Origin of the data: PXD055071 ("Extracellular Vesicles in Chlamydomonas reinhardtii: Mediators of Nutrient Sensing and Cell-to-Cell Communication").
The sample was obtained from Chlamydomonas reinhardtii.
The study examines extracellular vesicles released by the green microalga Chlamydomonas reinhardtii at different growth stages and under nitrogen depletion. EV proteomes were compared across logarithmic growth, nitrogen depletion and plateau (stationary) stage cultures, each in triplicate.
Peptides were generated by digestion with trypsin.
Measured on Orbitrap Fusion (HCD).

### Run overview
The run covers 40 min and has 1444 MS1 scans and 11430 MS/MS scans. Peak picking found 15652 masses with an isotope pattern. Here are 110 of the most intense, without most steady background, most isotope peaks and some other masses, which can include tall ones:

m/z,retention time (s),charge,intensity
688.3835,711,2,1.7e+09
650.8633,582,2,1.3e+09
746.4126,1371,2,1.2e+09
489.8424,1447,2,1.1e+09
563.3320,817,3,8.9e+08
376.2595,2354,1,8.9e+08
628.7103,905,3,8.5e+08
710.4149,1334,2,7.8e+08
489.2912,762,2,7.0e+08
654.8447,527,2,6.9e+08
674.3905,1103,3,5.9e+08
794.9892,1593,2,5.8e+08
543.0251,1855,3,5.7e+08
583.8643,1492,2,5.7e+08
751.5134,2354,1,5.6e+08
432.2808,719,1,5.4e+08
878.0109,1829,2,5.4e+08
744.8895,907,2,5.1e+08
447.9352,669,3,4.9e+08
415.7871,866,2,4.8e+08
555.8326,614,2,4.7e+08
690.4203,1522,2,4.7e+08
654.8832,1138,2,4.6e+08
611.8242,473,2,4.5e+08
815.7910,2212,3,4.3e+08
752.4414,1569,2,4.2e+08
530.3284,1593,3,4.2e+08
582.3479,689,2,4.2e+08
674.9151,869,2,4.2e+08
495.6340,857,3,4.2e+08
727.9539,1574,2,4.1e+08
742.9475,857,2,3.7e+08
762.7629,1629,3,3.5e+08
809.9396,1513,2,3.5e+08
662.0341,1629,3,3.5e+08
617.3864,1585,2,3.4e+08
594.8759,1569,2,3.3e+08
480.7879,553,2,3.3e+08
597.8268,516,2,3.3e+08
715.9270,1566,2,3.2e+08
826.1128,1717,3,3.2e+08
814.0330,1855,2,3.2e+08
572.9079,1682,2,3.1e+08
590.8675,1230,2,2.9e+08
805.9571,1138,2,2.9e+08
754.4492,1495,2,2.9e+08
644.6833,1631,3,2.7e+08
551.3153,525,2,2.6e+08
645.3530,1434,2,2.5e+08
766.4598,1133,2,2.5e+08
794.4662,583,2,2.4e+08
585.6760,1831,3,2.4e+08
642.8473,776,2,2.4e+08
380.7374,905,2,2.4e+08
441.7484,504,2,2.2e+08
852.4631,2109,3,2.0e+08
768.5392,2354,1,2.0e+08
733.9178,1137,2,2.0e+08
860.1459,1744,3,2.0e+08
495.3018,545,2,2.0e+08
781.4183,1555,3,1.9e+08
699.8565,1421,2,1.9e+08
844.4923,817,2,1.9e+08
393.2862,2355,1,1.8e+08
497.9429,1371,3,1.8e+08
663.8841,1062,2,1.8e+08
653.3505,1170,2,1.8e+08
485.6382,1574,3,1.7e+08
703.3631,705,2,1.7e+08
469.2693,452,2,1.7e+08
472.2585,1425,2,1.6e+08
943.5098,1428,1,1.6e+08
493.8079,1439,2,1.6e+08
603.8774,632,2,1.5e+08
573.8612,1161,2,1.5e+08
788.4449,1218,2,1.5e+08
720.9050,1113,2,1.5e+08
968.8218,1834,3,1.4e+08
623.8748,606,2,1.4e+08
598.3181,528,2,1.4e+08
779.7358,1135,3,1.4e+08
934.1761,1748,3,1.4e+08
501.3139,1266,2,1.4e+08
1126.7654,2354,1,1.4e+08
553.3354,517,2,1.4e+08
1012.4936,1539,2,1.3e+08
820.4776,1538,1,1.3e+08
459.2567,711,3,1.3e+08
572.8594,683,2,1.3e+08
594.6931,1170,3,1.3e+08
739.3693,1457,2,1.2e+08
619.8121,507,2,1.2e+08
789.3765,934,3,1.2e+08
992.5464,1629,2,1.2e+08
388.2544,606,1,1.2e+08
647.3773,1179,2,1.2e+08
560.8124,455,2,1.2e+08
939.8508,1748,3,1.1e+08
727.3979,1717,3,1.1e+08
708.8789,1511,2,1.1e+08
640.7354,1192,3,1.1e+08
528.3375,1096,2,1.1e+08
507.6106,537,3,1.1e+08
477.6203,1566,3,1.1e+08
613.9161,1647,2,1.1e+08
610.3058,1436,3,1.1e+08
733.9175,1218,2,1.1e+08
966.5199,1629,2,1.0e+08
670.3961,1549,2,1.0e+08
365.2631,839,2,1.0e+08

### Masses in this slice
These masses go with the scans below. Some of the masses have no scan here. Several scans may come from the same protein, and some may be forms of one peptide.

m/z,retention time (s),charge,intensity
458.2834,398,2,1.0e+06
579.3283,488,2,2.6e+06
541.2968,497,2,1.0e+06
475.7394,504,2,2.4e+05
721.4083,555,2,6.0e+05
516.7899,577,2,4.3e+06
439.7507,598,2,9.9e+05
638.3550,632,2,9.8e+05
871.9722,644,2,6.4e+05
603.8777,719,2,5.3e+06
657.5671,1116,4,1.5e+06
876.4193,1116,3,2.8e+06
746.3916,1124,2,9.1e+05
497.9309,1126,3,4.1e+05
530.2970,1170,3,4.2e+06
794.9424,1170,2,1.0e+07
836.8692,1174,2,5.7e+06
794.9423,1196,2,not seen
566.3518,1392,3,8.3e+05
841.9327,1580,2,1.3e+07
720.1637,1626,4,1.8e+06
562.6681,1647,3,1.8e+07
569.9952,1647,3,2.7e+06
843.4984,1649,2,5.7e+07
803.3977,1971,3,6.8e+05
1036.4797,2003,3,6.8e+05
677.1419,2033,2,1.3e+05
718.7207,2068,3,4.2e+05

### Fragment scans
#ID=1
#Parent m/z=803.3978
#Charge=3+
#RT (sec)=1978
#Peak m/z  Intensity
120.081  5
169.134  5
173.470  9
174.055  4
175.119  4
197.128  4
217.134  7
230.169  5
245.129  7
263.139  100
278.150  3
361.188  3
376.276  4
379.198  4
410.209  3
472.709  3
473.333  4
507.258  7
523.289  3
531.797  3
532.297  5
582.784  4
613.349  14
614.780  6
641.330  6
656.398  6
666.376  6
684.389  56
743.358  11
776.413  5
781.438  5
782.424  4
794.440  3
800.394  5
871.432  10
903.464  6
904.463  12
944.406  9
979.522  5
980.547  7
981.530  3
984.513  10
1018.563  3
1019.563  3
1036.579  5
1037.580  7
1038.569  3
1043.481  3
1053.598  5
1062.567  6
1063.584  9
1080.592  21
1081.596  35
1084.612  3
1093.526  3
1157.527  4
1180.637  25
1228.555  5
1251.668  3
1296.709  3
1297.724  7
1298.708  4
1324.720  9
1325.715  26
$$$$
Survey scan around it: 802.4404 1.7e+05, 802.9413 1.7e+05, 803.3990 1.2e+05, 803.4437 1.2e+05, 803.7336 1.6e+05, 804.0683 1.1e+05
Potential peptides:
#1 (+229.16)-YAM(+15.99)DW(+31.99)VNAPVLADAYIYR: speculative, 35%
From: Pherophorin domain-containing protein (CHLRE_02g095150v5, A0A2K3E1Y4), if the peptide is right
Labelled peaks: y1 at 175.119, tag ion at 230.169, y6 at 800.394, y7 at 871.432, b5 at 944.406, y8 at 984.513, b6 at 1043.481, b7 at 1157.527, y10 at 1180.637, b8 at 1228.555, y11 at 1251.668

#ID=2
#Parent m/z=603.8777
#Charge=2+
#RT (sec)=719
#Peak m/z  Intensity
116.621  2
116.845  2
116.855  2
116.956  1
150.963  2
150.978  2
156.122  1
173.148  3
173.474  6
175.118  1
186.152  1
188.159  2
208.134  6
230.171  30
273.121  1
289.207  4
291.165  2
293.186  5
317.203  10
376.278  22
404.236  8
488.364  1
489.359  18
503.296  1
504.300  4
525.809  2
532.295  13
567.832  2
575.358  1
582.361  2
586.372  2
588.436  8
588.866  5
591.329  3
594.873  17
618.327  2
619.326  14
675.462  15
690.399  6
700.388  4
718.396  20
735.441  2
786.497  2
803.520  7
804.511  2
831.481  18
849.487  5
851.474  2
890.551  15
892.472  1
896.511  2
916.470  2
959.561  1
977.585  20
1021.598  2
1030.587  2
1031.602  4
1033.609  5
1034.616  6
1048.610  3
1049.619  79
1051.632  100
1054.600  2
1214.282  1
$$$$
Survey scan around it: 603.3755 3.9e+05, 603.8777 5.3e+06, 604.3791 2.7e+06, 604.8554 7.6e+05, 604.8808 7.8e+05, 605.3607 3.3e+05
Potential peptides:
#1 (+229.16)-SSQSVLK(+229.16): firm, 99%
From: CSC1/OSCA1-like cytosolic domain-containing protein (CHLRE_12g533900v5, A0A2K3D4Z7)
Labelled peaks: tag ion at 230.171, a1 at 289.207, b1 at 317.203, y1 at 376.278, b2 at 404.236, y2 at 489.359, a3 at 504.300, b3 at 532.295, y3 at 588.436, a4 at 591.329, parent-H2O^2 at 594.873, b4 at 619.326, y4 at 675.462, a5 at 690.399, b5-H2O at 700.388, b5 at 718.396, y5-NH3 at 786.497, y5 at 803.520, b6 at 831.481, y6 at 890.551

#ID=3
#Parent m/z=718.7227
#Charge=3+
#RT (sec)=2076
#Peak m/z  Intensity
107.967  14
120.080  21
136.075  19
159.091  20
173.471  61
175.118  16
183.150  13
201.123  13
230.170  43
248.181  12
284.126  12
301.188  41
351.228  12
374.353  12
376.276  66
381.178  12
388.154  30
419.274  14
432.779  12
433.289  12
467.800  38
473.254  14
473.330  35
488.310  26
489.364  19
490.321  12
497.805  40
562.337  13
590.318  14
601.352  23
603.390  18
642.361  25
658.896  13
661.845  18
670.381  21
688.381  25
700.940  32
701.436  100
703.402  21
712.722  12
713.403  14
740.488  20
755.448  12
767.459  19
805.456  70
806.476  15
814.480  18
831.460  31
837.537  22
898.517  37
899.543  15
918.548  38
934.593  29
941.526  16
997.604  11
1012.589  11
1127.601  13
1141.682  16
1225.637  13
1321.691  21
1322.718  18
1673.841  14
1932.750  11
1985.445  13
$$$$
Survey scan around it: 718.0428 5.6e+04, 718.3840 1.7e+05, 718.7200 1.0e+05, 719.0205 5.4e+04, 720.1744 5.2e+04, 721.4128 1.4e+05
Potential peptides:
#1 (+229.16)-NM(+15.99)VLQPPADWLAALPDR at M+2: fair, 80%
From: FAD-binding PCMH-type domain-containing protein (CHLRE_03g177600v5, A0A2K3DXI0), if the peptide is right
Labelled peaks: imm(W) at 159.091, y1 at 175.118, tag ion at 230.170, b3 at 590.318, y6 at 642.361, b4 at 703.402, y7 at 755.448, b5-CH4SO at 767.459, b5 at 831.460, y8 at 941.526, y10 at 1127.601, y12 at 1321.691

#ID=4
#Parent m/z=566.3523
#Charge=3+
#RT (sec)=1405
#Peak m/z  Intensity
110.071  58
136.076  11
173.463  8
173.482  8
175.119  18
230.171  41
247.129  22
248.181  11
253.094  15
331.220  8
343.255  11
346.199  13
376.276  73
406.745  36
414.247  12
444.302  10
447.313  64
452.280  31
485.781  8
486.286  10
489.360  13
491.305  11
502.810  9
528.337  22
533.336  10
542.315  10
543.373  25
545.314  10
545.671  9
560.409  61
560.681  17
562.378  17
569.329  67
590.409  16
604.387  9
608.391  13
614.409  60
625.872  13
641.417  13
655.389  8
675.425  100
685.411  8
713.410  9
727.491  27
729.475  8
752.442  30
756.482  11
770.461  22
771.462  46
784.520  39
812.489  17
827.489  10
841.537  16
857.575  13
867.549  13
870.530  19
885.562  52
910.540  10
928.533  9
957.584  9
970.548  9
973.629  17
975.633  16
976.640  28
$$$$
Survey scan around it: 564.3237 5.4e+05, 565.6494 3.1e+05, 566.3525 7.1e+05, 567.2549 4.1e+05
Potential peptides:
#1 (+229.16)-TLVAIGTHDLAK(+229.16): firm, 99%
From: phenylalanine--tRNA ligase (CHLRE_13g603900v5, A0A2K3D1B0)
Labelled peaks: imm(H) at 110.071, tag ion at 230.171, int(HD) at 253.094, b1 at 331.220, y1 at 376.276, y5^2 at 406.745, b2 at 444.302, y2 at 447.313, y7^2 at 485.781, b8-H2O^2 at 502.810, y8^2 at 542.315, b3 at 543.373, parent-NH3^3 at 560.681, b9^2 at 569.329, b4 at 614.409, b10^2 at 625.872, y4 at 675.425, b5 at 727.491, b6 at 784.520, y5 at 812.489, b7-H2O at 867.549, b7 at 885.562, y7 at 970.548

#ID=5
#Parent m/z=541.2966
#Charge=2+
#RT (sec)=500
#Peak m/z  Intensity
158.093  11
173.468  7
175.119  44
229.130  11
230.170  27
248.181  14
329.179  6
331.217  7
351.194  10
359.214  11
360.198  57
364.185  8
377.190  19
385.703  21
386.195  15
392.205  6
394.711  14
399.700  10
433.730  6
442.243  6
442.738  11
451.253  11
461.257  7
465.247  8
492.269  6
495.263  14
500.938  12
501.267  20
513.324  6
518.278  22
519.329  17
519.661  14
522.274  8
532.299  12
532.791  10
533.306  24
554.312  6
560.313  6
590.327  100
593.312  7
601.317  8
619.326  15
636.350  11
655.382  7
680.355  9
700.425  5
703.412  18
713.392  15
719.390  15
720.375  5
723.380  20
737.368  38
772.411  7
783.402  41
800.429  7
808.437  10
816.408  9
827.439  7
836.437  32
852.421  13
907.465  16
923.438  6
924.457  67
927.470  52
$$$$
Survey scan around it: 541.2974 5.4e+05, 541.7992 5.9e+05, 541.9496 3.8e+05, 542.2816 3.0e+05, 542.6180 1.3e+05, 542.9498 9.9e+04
Potential peptides:
#1 (+229.16)-EYASGVAR: good, 90%
From: PRA1 family protein (CHLRE_01g012500v5, A0A2K3E5J8)
Labelled peaks: y1-NH3 at 158.093, y1 at 175.119, y2-NH3 at 229.130, tag ion at 230.170, a1 at 331.217, b1 at 359.214, b2 at 522.274, parent-NH3^2 at 532.791, y6 at 560.313, b3 at 593.312, b4 at 680.355, y7 at 723.380, b5 at 737.368, a6 at 808.437, b6 at 836.437, b7 at 907.465

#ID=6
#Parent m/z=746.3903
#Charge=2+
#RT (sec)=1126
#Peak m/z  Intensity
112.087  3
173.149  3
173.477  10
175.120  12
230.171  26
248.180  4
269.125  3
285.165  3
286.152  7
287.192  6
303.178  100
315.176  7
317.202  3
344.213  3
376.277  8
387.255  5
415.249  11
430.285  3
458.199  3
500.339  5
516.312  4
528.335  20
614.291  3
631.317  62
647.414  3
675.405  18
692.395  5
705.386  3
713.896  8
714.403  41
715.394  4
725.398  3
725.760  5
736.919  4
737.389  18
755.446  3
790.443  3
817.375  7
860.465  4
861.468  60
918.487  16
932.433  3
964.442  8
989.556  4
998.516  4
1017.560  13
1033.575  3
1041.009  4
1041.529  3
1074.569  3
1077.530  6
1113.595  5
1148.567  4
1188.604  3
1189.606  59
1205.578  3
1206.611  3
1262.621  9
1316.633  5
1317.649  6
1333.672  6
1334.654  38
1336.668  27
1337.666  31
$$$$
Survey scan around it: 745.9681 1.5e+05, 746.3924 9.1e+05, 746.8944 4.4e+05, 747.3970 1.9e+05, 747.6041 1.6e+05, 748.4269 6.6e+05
Potential peptides:
#1 (+229.16)-GGALFADGVGDQR: firm, 99%
From: Uncharacterized protein (CHLRE_17g728450v5, A0A2K3CQT5)
Labelled peaks: imm(R-NH3) at 112.087, y1 at 175.120, tag ion at 230.171, y2-H2O at 285.165, y2-NH3 at 286.152, b1 at 287.192, y2 at 303.178, b2 at 344.213, a3 at 387.255, b3 at 415.249, y4-NH3 at 458.199, a4 at 500.339, b4 at 528.335, y6-NH3 at 614.291, y6 at 631.317, b5 at 675.405, parent-H2O^2 at 737.389, y8 at 817.375, b7 at 861.468, b8 at 918.487, y9 at 964.442, a9 at 989.556, b9 at 1017.560, b10 at 1074.569, y10 at 1077.530, y11 at 1148.567, b11 at 1189.606, y12 at 1205.578, b12 at 1317.649

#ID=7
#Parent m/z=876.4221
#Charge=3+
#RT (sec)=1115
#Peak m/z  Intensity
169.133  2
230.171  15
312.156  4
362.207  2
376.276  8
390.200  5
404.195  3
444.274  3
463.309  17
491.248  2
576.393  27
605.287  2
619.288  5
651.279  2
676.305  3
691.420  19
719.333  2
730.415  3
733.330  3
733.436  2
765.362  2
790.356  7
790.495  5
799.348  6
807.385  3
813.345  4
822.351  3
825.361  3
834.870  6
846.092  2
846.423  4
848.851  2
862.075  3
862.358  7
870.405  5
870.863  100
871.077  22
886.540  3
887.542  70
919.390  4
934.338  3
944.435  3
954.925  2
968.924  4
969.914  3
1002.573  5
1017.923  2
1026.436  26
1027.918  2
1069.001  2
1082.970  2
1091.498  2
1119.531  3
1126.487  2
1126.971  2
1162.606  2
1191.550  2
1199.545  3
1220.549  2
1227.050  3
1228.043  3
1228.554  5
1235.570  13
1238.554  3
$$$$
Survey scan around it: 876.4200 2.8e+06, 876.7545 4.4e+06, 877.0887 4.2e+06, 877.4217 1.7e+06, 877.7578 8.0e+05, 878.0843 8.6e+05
Potential peptides:
#1 (+229.16)-C(+57.02)TC(+57.02)RPGFENNC(+57.02)DPVDISK(+229.16): firm, 99%
From: Pherophorin domain-containing protein (CHLRE_02g095150v5, A0A2K3E1Y4)
Labelled peaks: tag ion at 230.171, int(DPV) at 312.156, a1 at 362.207, y1 at 376.276, b1 at 390.200, b4^2 at 404.195, y6^2 at 444.274, y2 at 463.309, b2 at 491.248, y3 at 576.393, b8^2 at 619.288, b3 at 651.279, b9^2 at 676.305, y4 at 691.420, b10^2 at 733.330, b4-NH3 at 790.356, y5 at 790.495, b4 at 807.385, b11^2 at 813.345, b12-NH3^2 at 862.358, parent-H2O^3 at 870.405, b12^2 at 870.863, y6 at 887.542, b13^2 at 919.390, b6-NH3 at 944.435, b14^2 at 968.924, y7 at 1002.573, b15-NH3^2 at 1017.923, b15^2 at 1026.436, y16^2 at 1069.001, b16^2 at 1082.970, b7-NH3 at 1091.498, y17^2 at 1119.531, b17^2 at 1126.487, y8 at 1162.606, b8-NH3 at 1220.549

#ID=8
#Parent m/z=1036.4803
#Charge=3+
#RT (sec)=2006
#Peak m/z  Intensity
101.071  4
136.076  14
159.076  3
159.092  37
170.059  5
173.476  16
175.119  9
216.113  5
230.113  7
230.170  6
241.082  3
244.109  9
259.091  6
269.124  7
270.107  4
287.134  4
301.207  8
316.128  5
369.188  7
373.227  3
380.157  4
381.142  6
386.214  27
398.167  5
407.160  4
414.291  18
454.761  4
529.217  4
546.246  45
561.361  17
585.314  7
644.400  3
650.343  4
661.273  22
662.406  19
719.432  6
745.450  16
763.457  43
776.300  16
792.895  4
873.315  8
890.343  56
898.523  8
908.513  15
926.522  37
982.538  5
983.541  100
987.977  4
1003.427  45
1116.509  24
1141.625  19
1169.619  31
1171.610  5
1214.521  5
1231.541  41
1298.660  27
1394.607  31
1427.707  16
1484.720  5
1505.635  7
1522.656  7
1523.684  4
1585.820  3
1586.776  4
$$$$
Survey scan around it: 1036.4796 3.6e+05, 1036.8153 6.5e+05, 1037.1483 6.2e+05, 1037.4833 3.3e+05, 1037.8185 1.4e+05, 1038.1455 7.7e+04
Potential peptides:
#1 (+229.16)-AIFTTYGWEEGTQYDLLNDDC(+57.02)PNR: firm, 99%
From: Pherophorin domain-containing protein (CHLRE_02g095150v5, A0A2K3E1Y4)
Labelled peaks: imm(Q) at 101.071, imm(Y) at 136.076, int(GT) at 159.076, imm(W) at 159.092, y1 at 175.119, int(GW-CO) at 216.113, int(TQ) at 230.113, tag ion at 230.170, int(EE-H2O) at 241.082, int(GW) at 244.109, int(EE) at 259.091, int(GTQ-H2O) at 269.124, int(GTQ) at 287.134, b1 at 301.207, int(WE) at 316.128, y3-NH3 at 369.188, y3 at 386.214, b2 at 414.291, y4-NH3 at 529.217, y4 at 546.246, b3 at 561.361, b4-H2O at 644.400, y5 at 661.273, b4 at 662.406, b5-H2O at 745.450, b5 at 763.457, y6 at 776.300, y7-NH3 at 873.315, y7 at 890.343, a6 at 898.523, b6-H2O at 908.513, b6 at 926.522, b7 at 983.541, y8 at 1003.427, y9 at 1116.509, a8 at 1141.625, b8 at 1169.619, y10-NH3 at 1214.521, y10 at 1231.541, b9 at 1298.660, y11 at 1394.607, b10 at 1427.707, b11 at 1484.720, y12-NH3 at 1505.635, y12 at 1522.656

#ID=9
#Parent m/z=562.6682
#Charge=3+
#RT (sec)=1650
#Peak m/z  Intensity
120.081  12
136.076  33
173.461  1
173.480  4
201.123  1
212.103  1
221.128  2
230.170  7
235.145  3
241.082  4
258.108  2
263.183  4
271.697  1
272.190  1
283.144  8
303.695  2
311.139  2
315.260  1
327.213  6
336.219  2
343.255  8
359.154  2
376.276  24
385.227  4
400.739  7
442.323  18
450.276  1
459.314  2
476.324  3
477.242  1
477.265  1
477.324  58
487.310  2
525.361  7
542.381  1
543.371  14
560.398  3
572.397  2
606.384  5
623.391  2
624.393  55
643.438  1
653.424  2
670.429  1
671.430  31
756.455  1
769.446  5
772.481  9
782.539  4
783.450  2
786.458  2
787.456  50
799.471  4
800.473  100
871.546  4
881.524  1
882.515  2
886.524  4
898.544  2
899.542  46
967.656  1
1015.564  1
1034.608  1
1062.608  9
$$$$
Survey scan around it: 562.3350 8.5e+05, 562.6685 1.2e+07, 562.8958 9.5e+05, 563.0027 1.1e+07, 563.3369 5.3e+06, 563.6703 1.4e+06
Potential peptides:
#1 (+229.16)-LVTQEVYFTK(+229.16): firm, 99%
From: Pherophorin domain-containing protein (CHLRE_02g095150v5, A0A2K3E1Y4)
Labelled peaks: imm(F) at 120.081, imm(Y) at 136.076, int(VT) at 201.123, tag ion at 230.170, int(QE) at 258.108, int(YF-CO) at 283.144, y3-H2O^2 at 303.695, int(YF) at 311.139, a1 at 315.260, b1 at 343.255, int(TQE) at 359.154, y1 at 376.276, y4-H2O^2 at 385.227, b2 at 442.323, y2-H2O at 459.314, y2 at 477.324, b3-H2O at 525.361, b3 at 543.371, y3-H2O at 606.384, y3 at 624.393, a4 at 643.438, b4-H2O at 653.424, b4 at 671.430, y4-H2O at 769.446, a5 at 772.481, b5-NH3 at 783.450, y4 at 787.456, b5 at 800.473, a6 at 871.546, b6-H2O at 881.524, b6-NH3 at 882.515, y5 at 886.524, b6 at 899.542, y6 at 1015.564, a7 at 1034.608, b7 at 1062.608

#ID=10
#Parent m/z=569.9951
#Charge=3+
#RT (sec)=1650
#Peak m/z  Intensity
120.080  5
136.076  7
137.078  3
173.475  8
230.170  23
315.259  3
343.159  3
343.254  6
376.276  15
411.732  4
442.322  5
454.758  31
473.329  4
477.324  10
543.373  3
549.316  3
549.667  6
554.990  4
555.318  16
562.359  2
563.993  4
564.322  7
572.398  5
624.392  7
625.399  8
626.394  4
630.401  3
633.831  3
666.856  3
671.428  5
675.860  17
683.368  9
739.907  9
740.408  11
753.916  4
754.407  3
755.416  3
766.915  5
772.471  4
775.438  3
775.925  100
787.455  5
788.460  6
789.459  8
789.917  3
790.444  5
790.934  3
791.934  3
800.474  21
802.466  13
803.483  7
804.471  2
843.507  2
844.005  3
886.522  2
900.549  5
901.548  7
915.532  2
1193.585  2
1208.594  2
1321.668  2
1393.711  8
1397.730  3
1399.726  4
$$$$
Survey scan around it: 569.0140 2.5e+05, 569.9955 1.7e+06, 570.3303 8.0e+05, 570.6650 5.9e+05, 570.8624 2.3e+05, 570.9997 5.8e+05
Relative to scan 9, this peptide measures about 21.98 Da heavier. Shared peaks include scan 9's b2, b3, b4, y1, y2, y3, y4 and y5.
Potential peptides:
#1 (+229.16)-LVTQEVYFTK(+229.16) + a sodium ion in place of a proton (+21.982 Da) (site open): good, 90%
From: Pherophorin domain-containing protein (CHLRE_02g095150v5, A0A2K3E1Y4)
Labelled peaks: imm(F) at 120.080, imm(Y) at 136.076, tag ion at 230.170, a1 at 315.259, b1 at 343.254, y1 at 376.276, b2 at 442.322, y2 at 477.324, b3 at 543.373, parent-H2O^3 at 563.993, parent-NH3^3 at 564.322, y3 at 624.392, y8^2 at 633.831, b4 at 671.428, y9^2 at 683.368, y4 at 787.455, y5 at 886.522

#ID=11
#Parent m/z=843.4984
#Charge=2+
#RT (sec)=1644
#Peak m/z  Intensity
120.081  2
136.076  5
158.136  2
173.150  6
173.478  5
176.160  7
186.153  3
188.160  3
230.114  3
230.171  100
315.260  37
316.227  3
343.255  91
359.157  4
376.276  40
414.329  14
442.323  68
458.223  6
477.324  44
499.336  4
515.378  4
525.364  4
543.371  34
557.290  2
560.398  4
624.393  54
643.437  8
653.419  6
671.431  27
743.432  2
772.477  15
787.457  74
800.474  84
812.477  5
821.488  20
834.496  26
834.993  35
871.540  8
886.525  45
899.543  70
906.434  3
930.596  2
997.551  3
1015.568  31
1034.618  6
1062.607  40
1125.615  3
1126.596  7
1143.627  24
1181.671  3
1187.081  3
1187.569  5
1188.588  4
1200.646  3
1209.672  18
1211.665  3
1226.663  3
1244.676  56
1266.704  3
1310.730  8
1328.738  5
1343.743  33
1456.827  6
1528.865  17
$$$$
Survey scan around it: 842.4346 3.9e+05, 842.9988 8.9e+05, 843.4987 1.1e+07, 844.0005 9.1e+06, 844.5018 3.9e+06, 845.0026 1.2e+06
Same neutral mass as scan 9, in a different charge state and at about the same time. Shared peaks include scan 9's b6, b7, y1, y2, y3, y4, y5 and y6.
Potential peptides:
#1 (+229.16)-LVTQEVYFTK(+229.16): firm, 99%
From: Pherophorin domain-containing protein (CHLRE_02g095150v5, A0A2K3E1Y4)
Labelled peaks: imm(F) at 120.081, imm(Y) at 136.076, int(TQ) at 230.114, tag ion at 230.171, a1 at 315.260, b1 at 343.255, int(TQE) at 359.157, y1 at 376.276, a2 at 414.329, b2 at 442.323, int(VTQE) at 458.223, y2 at 477.324, a3 at 515.378, b3-H2O at 525.364, b3 at 543.371, y3 at 624.393, a4 at 643.437, b4-H2O at 653.419, b4 at 671.431, a5 at 772.477, y4 at 787.457, b5 at 800.474, parent-H2O^2 at 834.496, parent-NH3^2 at 834.993, y5 at 886.525, b6 at 899.543, y6-H2O at 997.551, y6 at 1015.568, b7 at 1062.607, y7-H2O at 1125.615, y7-NH3 at 1126.596, y7 at 1143.627, a8 at 1181.671, b8 at 1209.672, y8-H2O at 1226.663, y8 at 1244.676, b9 at 1310.730, y9 at 1343.743

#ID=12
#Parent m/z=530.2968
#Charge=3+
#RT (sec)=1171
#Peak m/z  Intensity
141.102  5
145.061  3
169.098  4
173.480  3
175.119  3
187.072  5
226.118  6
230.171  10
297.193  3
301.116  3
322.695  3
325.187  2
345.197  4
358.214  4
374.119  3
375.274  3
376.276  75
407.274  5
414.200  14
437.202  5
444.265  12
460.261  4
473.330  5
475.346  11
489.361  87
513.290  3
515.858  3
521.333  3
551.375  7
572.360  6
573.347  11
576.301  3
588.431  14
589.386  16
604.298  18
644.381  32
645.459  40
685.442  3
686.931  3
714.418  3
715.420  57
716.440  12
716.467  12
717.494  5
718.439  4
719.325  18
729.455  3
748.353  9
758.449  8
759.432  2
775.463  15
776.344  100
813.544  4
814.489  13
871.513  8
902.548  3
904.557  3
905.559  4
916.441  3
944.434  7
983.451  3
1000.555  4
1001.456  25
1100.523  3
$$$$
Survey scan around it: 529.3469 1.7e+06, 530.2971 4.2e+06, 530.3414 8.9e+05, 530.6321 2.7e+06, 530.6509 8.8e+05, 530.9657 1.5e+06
Potential peptides:
#1 (+229.16)-DVC(+57.02)N(+0.98)GPAGVLK(+229.16): firm, 99%
From: Pherophorin domain-containing protein (CHLRE_02g095150v5, A0A2K3E1Y4)
Labelled peaks: int(PA-CO) at 141.102, int(PA) at 169.098, int(GPA) at 226.118, tag ion at 230.171, int(PAGV) at 325.187, b1 at 345.197, y1 at 376.276, y6^2 at 407.274, b2 at 444.265, y2 at 489.361, a3 at 576.301, y3 at 588.431, b3 at 604.298, y4 at 645.459, b4 at 719.325, a5 at 748.353, b5 at 776.344, y6 at 813.544, a7 at 916.441, b7 at 944.434, b8-H2O at 983.451, b8 at 1001.456, b9 at 1100.523

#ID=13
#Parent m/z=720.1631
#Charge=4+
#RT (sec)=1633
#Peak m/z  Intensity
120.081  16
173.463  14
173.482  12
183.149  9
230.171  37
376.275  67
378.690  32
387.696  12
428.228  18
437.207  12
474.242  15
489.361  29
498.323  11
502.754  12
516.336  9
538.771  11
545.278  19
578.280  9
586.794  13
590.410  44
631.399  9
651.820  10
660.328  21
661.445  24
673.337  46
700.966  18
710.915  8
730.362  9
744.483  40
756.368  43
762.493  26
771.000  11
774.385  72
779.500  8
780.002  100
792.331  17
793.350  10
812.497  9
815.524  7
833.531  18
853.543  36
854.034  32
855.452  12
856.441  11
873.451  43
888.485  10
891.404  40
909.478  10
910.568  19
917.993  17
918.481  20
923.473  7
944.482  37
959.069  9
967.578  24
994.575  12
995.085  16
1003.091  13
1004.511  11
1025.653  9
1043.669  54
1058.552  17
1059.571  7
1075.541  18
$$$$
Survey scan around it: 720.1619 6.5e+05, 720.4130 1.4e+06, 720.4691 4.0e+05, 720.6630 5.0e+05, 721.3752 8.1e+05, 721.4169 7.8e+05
Potential peptides:
#1 (+229.16)-EDAQTVANNFASK(+229.16)PLATATIK(+229.16): firm, 99%
From: Pherophorin domain-containing protein (CHLRE_06g254100v5, A0A2K3DM66)
Labelled peaks: imm(F) at 120.081, tag ion at 230.171, y1 at 376.275, b2 at 474.242, y2 at 489.361, int(ASK(+229.16)-H2O) at 498.323, int(ASK(+229.16)) at 516.336, b3 at 545.278, y3 at 590.410, y4 at 661.445, b4 at 673.337, y9^2 at 700.966, y10^2 at 744.483, b5-H2O at 756.368, y5 at 762.493, y11-H2O^2 at 771.000, b5 at 774.385, y11^2 at 780.002, y6-H2O at 815.524, y6 at 833.531, y12^2 at 853.543, b6 at 873.451, b13-NH3^2 at 909.478, b13^2 at 917.993, b7 at 944.482, y14-NH3^2 at 959.069, y14^2 at 967.578, y15^2 at 1003.091, y8-H2O at 1025.653, y8 at 1043.669

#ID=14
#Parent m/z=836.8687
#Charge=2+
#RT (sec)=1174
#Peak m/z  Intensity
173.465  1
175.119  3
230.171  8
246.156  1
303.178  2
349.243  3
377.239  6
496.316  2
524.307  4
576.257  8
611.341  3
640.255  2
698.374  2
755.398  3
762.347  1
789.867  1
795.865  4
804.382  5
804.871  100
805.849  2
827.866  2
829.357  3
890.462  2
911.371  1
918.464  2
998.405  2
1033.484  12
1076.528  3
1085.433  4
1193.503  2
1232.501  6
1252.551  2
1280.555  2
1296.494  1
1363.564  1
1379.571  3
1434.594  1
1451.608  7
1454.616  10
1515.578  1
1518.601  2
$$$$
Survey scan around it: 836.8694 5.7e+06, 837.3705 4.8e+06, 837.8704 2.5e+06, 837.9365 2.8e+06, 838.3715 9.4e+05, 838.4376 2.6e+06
Potential peptides:
#1 (+229.16)-FFSSGYDC(+57.02)SM(+15.99)AR: firm, 99%
From: Pherophorin domain-containing protein (CHLRE_02g095150v5, A0A2K3E1Y4)
Labelled peaks: y1 at 175.119, tag ion at 230.171, y2 at 246.156, a1 at 349.243, b1 at 377.239, a2 at 496.316, b2 at 524.307, y5-CH4SO at 576.257, b3 at 611.341, y5 at 640.255, b4 at 698.374, b5 at 755.398, parent-CH4SO^2 at 804.871, parent-H2O^2 at 827.866, a6 at 890.462, y8-CH4SO at 911.371, b6 at 918.464, y9-CH4SO at 998.405, b7 at 1033.484, y10-CH4SO at 1085.433, b8 at 1193.503, y11-CH4SO at 1232.501, a9 at 1252.551, b9 at 1280.555, y11 at 1296.494

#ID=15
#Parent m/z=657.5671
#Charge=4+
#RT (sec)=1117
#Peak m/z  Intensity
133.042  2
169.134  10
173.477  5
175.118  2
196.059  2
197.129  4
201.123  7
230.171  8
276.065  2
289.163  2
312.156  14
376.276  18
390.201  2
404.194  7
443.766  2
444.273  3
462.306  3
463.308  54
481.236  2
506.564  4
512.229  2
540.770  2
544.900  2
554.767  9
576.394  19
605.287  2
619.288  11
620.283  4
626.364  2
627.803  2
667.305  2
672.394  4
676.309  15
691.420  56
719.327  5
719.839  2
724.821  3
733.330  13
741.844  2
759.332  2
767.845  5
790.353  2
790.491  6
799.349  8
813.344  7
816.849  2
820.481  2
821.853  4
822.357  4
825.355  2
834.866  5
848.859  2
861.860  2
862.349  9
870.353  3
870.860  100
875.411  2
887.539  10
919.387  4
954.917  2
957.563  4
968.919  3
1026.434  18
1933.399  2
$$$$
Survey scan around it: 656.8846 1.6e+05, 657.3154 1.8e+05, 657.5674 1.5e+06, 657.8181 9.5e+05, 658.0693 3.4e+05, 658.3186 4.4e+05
Same neutral mass as scan 7, at another charge and at about the same time. Recurring here: scan 7's b15^2, y1, y2, y3, y4, y5, y6 and y6^2.
Potential peptides:
#1 (+229.16)-C(+57.02)TC(+57.02)RPGFENNC(+57.02)DPVDISK(+229.16): firm, 99%
From: Pherophorin domain-containing protein (CHLRE_02g095150v5, A0A2K3E1Y4)
Labelled peaks: imm(C(cam)) at 133.042, int(PV-CO) at 169.134, int(PV) at 197.129, int(IS) at 201.123, tag ion at 230.171, int(C(+57.02)D) at 276.065, int(DPV) at 312.156, y1 at 376.276, b1 at 390.201, b4^2 at 404.194, y6^2 at 444.273, y2 at 463.308, b6^2 at 481.236, b7^2 at 554.767, y3 at 576.394, b8^2 at 619.288, b9-H2O^2 at 667.305, b9^2 at 676.309, y4 at 691.420, b10-NH3^2 at 724.821, b10^2 at 733.330, b4-NH3 at 790.353, y5 at 790.491, b11^2 at 813.344, b12-H2O^2 at 861.860, b12-NH3^2 at 862.349, b12^2 at 870.860, y6 at 887.539, b13^2 at 919.387, b14^2 at 968.919, b15^2 at 1026.434

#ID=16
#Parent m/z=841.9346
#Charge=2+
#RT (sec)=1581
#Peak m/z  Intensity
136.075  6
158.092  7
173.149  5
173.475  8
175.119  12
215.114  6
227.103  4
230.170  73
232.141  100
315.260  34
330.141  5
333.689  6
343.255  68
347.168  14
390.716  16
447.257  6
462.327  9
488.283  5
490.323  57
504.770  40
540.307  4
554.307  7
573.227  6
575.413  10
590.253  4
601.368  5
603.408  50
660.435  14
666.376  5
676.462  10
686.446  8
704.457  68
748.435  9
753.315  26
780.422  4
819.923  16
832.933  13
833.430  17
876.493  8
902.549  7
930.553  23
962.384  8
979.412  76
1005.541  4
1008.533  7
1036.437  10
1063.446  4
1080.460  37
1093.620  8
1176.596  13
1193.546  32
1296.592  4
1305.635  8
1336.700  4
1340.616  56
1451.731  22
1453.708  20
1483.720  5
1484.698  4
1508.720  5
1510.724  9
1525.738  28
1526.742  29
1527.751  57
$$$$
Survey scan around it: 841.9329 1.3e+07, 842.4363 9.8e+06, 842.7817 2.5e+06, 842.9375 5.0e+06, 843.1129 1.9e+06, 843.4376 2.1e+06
Potential peptides:
#1 (+229.16)-LFLTPEYNEDGR: firm, 99%
From: Calpain catalytic domain-containing protein (CHLRE_17g728300v5, A0A2K3CQR8)
Labelled peaks: imm(Y) at 136.075, y1-NH3 at 158.092, y1 at 175.119, y2-NH3 at 215.114, int(PE) at 227.103, tag ion at 230.170, y2 at 232.141, a1 at 315.260, y3-NH3 at 330.141, b1 at 343.255, y3 at 347.168, a2 at 462.327, b2 at 490.323, y5-NH3 at 573.227, a3 at 575.413, y5 at 590.253, b3 at 603.408, a4 at 676.462, b4-H2O at 686.446, b4 at 704.457, y6 at 753.315, parent-H2O^2 at 832.933, parent-H2O^2+i at 833.430, b6 at 930.553, y8-NH3 at 962.384, y8 at 979.412, y9 at 1080.460, b7 at 1093.620, y10 at 1193.546, b9 at 1336.700, y11 at 1340.616, b10 at 1451.731

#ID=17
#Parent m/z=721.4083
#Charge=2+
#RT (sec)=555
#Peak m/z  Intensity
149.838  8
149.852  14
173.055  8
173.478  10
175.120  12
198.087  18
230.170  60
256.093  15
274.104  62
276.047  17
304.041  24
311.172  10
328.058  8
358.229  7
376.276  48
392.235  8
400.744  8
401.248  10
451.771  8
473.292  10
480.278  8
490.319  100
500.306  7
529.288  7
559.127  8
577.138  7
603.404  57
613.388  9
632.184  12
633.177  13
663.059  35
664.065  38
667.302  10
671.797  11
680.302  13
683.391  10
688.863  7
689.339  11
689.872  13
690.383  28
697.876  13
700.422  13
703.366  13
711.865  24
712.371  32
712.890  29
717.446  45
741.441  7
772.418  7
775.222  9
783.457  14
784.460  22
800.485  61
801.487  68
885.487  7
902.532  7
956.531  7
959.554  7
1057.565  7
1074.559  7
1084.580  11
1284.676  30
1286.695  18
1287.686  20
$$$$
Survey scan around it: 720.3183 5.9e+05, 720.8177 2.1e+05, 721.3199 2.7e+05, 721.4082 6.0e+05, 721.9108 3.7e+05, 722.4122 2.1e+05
Potential peptides:
#1 (+229.16)-QQALAQAQQAR: fair, 80%
From: Uncharacterized protein (CHLRE_14g613652v5, A0A2K3CXJ5), if the peptide is right
Labelled peaks: y1 at 175.120, tag ion at 230.170, b1 at 358.229, parent-NH3^2 at 712.890, b5 at 741.441, y7 at 772.418, y8 at 885.487, y9 at 956.531, y10 at 1084.580

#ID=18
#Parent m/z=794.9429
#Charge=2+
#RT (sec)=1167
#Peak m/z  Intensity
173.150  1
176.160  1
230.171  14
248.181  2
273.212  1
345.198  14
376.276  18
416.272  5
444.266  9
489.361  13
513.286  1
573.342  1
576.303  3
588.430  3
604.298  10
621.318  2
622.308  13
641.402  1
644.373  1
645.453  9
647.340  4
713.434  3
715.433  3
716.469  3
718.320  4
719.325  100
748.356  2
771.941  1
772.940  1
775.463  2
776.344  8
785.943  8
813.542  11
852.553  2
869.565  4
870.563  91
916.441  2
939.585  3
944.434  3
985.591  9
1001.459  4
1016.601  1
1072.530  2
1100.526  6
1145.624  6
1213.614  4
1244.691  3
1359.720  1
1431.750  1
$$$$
The same neutral mass as scan 12, at another charge and at about the same time. Shared peaks include that scan's b7, b8, b9, y1, y2, y3, y4 and y6.
Potential peptides:
#1 (+229.16)-DVC(+57.02)N(+0.98)GPAGVLK(+229.16): firm, 99%
From: Pherophorin domain-containing protein (CHLRE_02g095150v5, A0A2K3E1Y4)
Labelled peaks: tag ion at 230.171, b1 at 345.198, y1 at 376.276, a2 at 416.272, b2 at 444.266, y2 at 489.361, a3 at 576.303, y3 at 588.430, b3 at 604.298, y4 at 645.453, b4 at 719.325, a5 at 748.356, b5 at 776.344, parent-H2O^2 at 785.943, y6 at 813.542, y7 at 870.563, a7 at 916.441, b7 at 944.434, y8 at 985.591, b8 at 1001.459, a9 at 1072.530, b9 at 1100.526, y9 at 1145.624, b10 at 1213.614, y10 at 1244.691

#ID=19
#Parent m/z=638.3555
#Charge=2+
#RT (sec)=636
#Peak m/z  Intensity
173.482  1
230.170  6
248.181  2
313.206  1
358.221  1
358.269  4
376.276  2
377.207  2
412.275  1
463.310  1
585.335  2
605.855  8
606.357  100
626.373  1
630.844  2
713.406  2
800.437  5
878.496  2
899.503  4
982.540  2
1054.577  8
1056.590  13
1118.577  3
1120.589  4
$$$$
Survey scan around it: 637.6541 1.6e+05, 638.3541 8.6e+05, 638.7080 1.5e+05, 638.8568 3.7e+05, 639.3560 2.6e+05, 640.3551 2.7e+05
Potential peptides:
#1 (+229.16)-M(+15.99)VSSYSK(+229.16): good, 90%
From: Calpain catalytic domain-containing protein (CHLRE_17g728300v5, A0A2K3CQR8)
Labelled peaks: tag ion at 230.170, y1-H2O at 358.269, y1 at 376.276, b1 at 377.207, b2-CH4SO at 412.275, y2 at 463.310, parent-CH4SO^2 at 606.357, y3 at 626.373, y4 at 713.406, y5 at 800.437, y6 at 899.503

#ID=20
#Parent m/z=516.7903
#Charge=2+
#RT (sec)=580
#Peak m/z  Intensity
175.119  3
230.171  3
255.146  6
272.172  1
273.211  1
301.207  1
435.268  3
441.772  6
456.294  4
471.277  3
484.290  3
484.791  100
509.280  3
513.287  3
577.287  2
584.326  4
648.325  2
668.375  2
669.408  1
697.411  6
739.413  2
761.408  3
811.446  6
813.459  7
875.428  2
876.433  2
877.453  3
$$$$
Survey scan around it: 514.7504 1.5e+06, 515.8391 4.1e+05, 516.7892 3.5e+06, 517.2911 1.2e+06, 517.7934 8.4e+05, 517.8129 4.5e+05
Potential peptides:
#1 (+229.16)-AM(+15.99)EALPR: good, 90%
From: CSC1/OSCA1-like cytosolic domain-containing protein (CHLRE_12g533900v5, A0A2K3D4Z7)
Labelled peaks: y1 at 175.119, tag ion at 230.171, y2-NH3 at 255.146, y2 at 272.172, a1 at 273.211, b1 at 301.207, y4 at 456.294, parent-CH4SO^2 at 484.791, b3-CH4SO at 513.287, b3 at 577.287, b4-CH4SO at 584.326, b4 at 648.325, y6-CH4SO at 668.375, b5-CH4SO at 697.411, b5 at 761.408

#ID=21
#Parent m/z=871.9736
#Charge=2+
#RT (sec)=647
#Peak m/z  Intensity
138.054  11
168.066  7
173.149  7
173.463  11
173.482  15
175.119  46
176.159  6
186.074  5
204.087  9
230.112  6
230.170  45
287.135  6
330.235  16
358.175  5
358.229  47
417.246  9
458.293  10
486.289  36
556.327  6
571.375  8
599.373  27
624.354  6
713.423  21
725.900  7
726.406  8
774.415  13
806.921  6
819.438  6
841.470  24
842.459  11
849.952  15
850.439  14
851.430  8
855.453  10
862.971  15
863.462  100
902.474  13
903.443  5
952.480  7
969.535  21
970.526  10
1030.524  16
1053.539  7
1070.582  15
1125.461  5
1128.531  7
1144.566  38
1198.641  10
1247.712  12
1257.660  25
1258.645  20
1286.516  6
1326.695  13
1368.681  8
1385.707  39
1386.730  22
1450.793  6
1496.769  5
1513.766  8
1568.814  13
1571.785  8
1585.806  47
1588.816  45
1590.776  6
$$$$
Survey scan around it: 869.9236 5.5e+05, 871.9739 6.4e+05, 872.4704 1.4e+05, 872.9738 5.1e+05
Potential peptides:
#1 (+229.16)-QQLNQQTQQLER: firm, 99%
From: Uncharacterized protein (CHLRE_14g613652v5, A0A2K3CXJ5)
Labelled peaks: y1 at 175.119, int(QT) at 230.112, tag ion at 230.170, y2-NH3 at 287.135, a1 at 330.235, int(QQT) at 358.175, b1 at 358.229, y3 at 417.246, a2 at 458.293, b2 at 486.289, a3 at 571.375, b3 at 599.373, b4 at 713.423, y6 at 774.415, b5 at 841.470, parent-H2O^2 at 862.971, parent-NH3^2 at 863.462, y7 at 902.474, b6 at 969.535, y8 at 1030.524, b7-NH3 at 1053.539, b7 at 1070.582, y9 at 1144.566, b8 at 1198.641, y10 at 1257.660, b9 at 1326.695, y11-NH3 at 1368.681, y11 at 1385.707, b11 at 1568.814

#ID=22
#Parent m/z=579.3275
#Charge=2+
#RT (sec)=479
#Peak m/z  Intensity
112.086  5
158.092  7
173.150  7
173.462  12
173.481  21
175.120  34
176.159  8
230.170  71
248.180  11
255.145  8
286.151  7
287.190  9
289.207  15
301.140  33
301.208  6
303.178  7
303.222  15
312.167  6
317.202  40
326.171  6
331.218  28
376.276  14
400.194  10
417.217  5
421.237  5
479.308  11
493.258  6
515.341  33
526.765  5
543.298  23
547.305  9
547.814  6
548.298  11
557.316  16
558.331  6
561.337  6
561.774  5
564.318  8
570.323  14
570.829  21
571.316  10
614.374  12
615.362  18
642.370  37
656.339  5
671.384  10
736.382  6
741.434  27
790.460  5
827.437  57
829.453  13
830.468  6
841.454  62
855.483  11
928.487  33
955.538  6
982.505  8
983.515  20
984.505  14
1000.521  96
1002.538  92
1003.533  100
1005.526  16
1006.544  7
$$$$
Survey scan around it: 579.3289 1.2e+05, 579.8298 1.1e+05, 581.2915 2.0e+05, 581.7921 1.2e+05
Potential peptides:
#1 (+229.16)-SPEVVNQR: firm, 98%
From: cGMP-dependent protein kinase (CHLRE_12g493250v5, A8JDQ7)
Labelled peaks: imm(R-NH3) at 112.086, y1-NH3 at 158.092, y1 at 175.120, tag ion at 230.170, y2-NH3 at 286.151, a1 at 289.207, y2 at 303.178, b1 at 317.202, int(PEV) at 326.171, y3-NH3 at 400.194, y3 at 417.217, y7^2 at 421.237, b3 at 543.298, parent-H2O^2 at 570.323, a4 at 614.374, y5 at 615.362, b4 at 642.370, b5 at 741.434, y7 at 841.454, b6 at 855.483

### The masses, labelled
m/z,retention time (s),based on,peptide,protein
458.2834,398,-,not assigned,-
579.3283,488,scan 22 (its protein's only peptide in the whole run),(+229.16)-SPEVVNQR,cGMP-dependent protein kinase (A8JDQ7) (rests on one peptide)
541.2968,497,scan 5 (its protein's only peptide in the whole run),(+229.16)-EYASGVAR,PRA1 family protein (A0A2K3E5J8) (rests on one peptide)
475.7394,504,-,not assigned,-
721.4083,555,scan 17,(+229.16)-QQALAQAQQAR (uncertain),"Uncharacterized protein (A0A2K3CXJ5), if the peptide is right"
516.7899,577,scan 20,(+229.16)-AM(+15.99)EALPR,CSC1/OSCA1-like cytosolic domain-containing protein (A0A2K3D4Z7)
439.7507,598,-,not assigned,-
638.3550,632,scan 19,(+229.16)-M(+15.99)VSSYSK(+229.16),Calpain catalytic domain-containing protein (A0A2K3CQR8)
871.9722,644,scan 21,(+229.16)-QQLNQQTQQLER,Uncharacterized protein (A0A2K3CXJ5)
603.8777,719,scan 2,(+229.16)-SSQSVLK(+229.16),CSC1/OSCA1-like cytosolic domain-containing protein (A0A2K3D4Z7)
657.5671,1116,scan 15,(+229.16)-C(+57.02)TC(+57.02)RPGFENNC(+57.02)DPVDISK(+229.16),Pherophorin domain-containing protein (A0A2K3E1Y4)
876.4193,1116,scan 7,(+229.16)-C(+57.02)TC(+57.02)RPGFENNC(+57.02)DPVDISK(+229.16),Pherophorin domain-containing protein (A0A2K3E1Y4)
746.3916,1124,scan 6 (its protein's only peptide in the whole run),(+229.16)-GGALFADGVGDQR,Uncharacterized protein (A0A2K3CQT5) (rests on one peptide)
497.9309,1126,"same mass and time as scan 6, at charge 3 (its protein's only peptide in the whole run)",(+229.16)-GGALFADGVGDQR,Uncharacterized protein (A0A2K3CQT5) (rests on one peptide)
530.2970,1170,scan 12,(+229.16)-DVC(+57.02)N(+0.98)GPAGVLK(+229.16),Pherophorin domain-containing protein (A0A2K3E1Y4)
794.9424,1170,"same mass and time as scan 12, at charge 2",(+229.16)-DVC(+57.02)N(+0.98)GPAGVLK(+229.16),Pherophorin domain-containing protein (A0A2K3E1Y4)
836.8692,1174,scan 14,(+229.16)-FFSSGYDC(+57.02)SM(+15.99)AR,Pherophorin domain-containing protein (A0A2K3E1Y4)
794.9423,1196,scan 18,(+229.16)-DVC(+57.02)N(+0.98)GPAGVLK(+229.16),Pherophorin domain-containing protein (A0A2K3E1Y4)
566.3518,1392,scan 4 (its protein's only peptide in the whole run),(+229.16)-TLVAIGTHDLAK(+229.16),phenylalanine--tRNA ligase (A0A2K3D1B0) (rests on one peptide)
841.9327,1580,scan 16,(+229.16)-LFLTPEYNEDGR,Calpain catalytic domain-containing protein (A0A2K3CQR8)
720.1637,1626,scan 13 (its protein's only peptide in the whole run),(+229.16)-EDAQTVANNFASK(+229.16)PLATATIK(+229.16),Pherophorin domain-containing protein (A0A2K3DM66) (rests on one peptide)
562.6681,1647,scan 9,(+229.16)-LVTQEVYFTK(+229.16),Pherophorin domain-containing protein (A0A2K3E1Y4)
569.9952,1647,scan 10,"(+229.16)-LVTQEVYFTK(+229.16) plus a sodium ion in place of a proton (+21.982 Da), site not determined",Pherophorin domain-containing protein (A0A2K3E1Y4)
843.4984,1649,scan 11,(+229.16)-LVTQEVYFTK(+229.16),Pherophorin domain-containing protein (A0A2K3E1Y4)
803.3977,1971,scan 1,(+229.16)-YAM(+15.99)DW(+31.99)VNAPVLADAYIYR (only a guess),"Pherophorin domain-containing protein (A0A2K3E1Y4), if the peptide is right"
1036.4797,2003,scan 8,(+229.16)-AIFTTYGWEEGTQYDLLNDDC(+57.02)PNR,Pherophorin domain-containing protein (A0A2K3E1Y4)
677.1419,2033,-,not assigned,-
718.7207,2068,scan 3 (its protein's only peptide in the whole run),(+229.16)-NM(+15.99)VLQPPADWLAALPDR at M+2 (uncertain),"FAD-binding PCMH-type domain-containing protein (A0A2K3DXI0), if the peptide is right (rests on one peptide)"

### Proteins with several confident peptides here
- Scans 2 and 20: 2 peptides of CSC1/OSCA1-like cytosolic domain-containing protein (CHLRE_12g533900v5, A0A2K3D4Z7). These scans cover residues 21-27 and 340-346 of its 1028 residues.
- Scans 7, 8, 9, 10, 11, 12, 14, 15 and 18: 5 peptides of Pherophorin domain-containing protein (CHLRE_02g095150v5, A0A2K3E1Y4). These scans cover residues 91-101, 242-259, 377-388, 982-1005 and 1058-1067 of its 1094 residues. Scan 1 may belong here too.
- Scans 16 and 19: 2 peptides of Calpain catalytic domain-containing protein (CHLRE_17g728300v5, A0A2K3CQR8). These scans cover residues 103-114 and 568-574 of its 951 residues.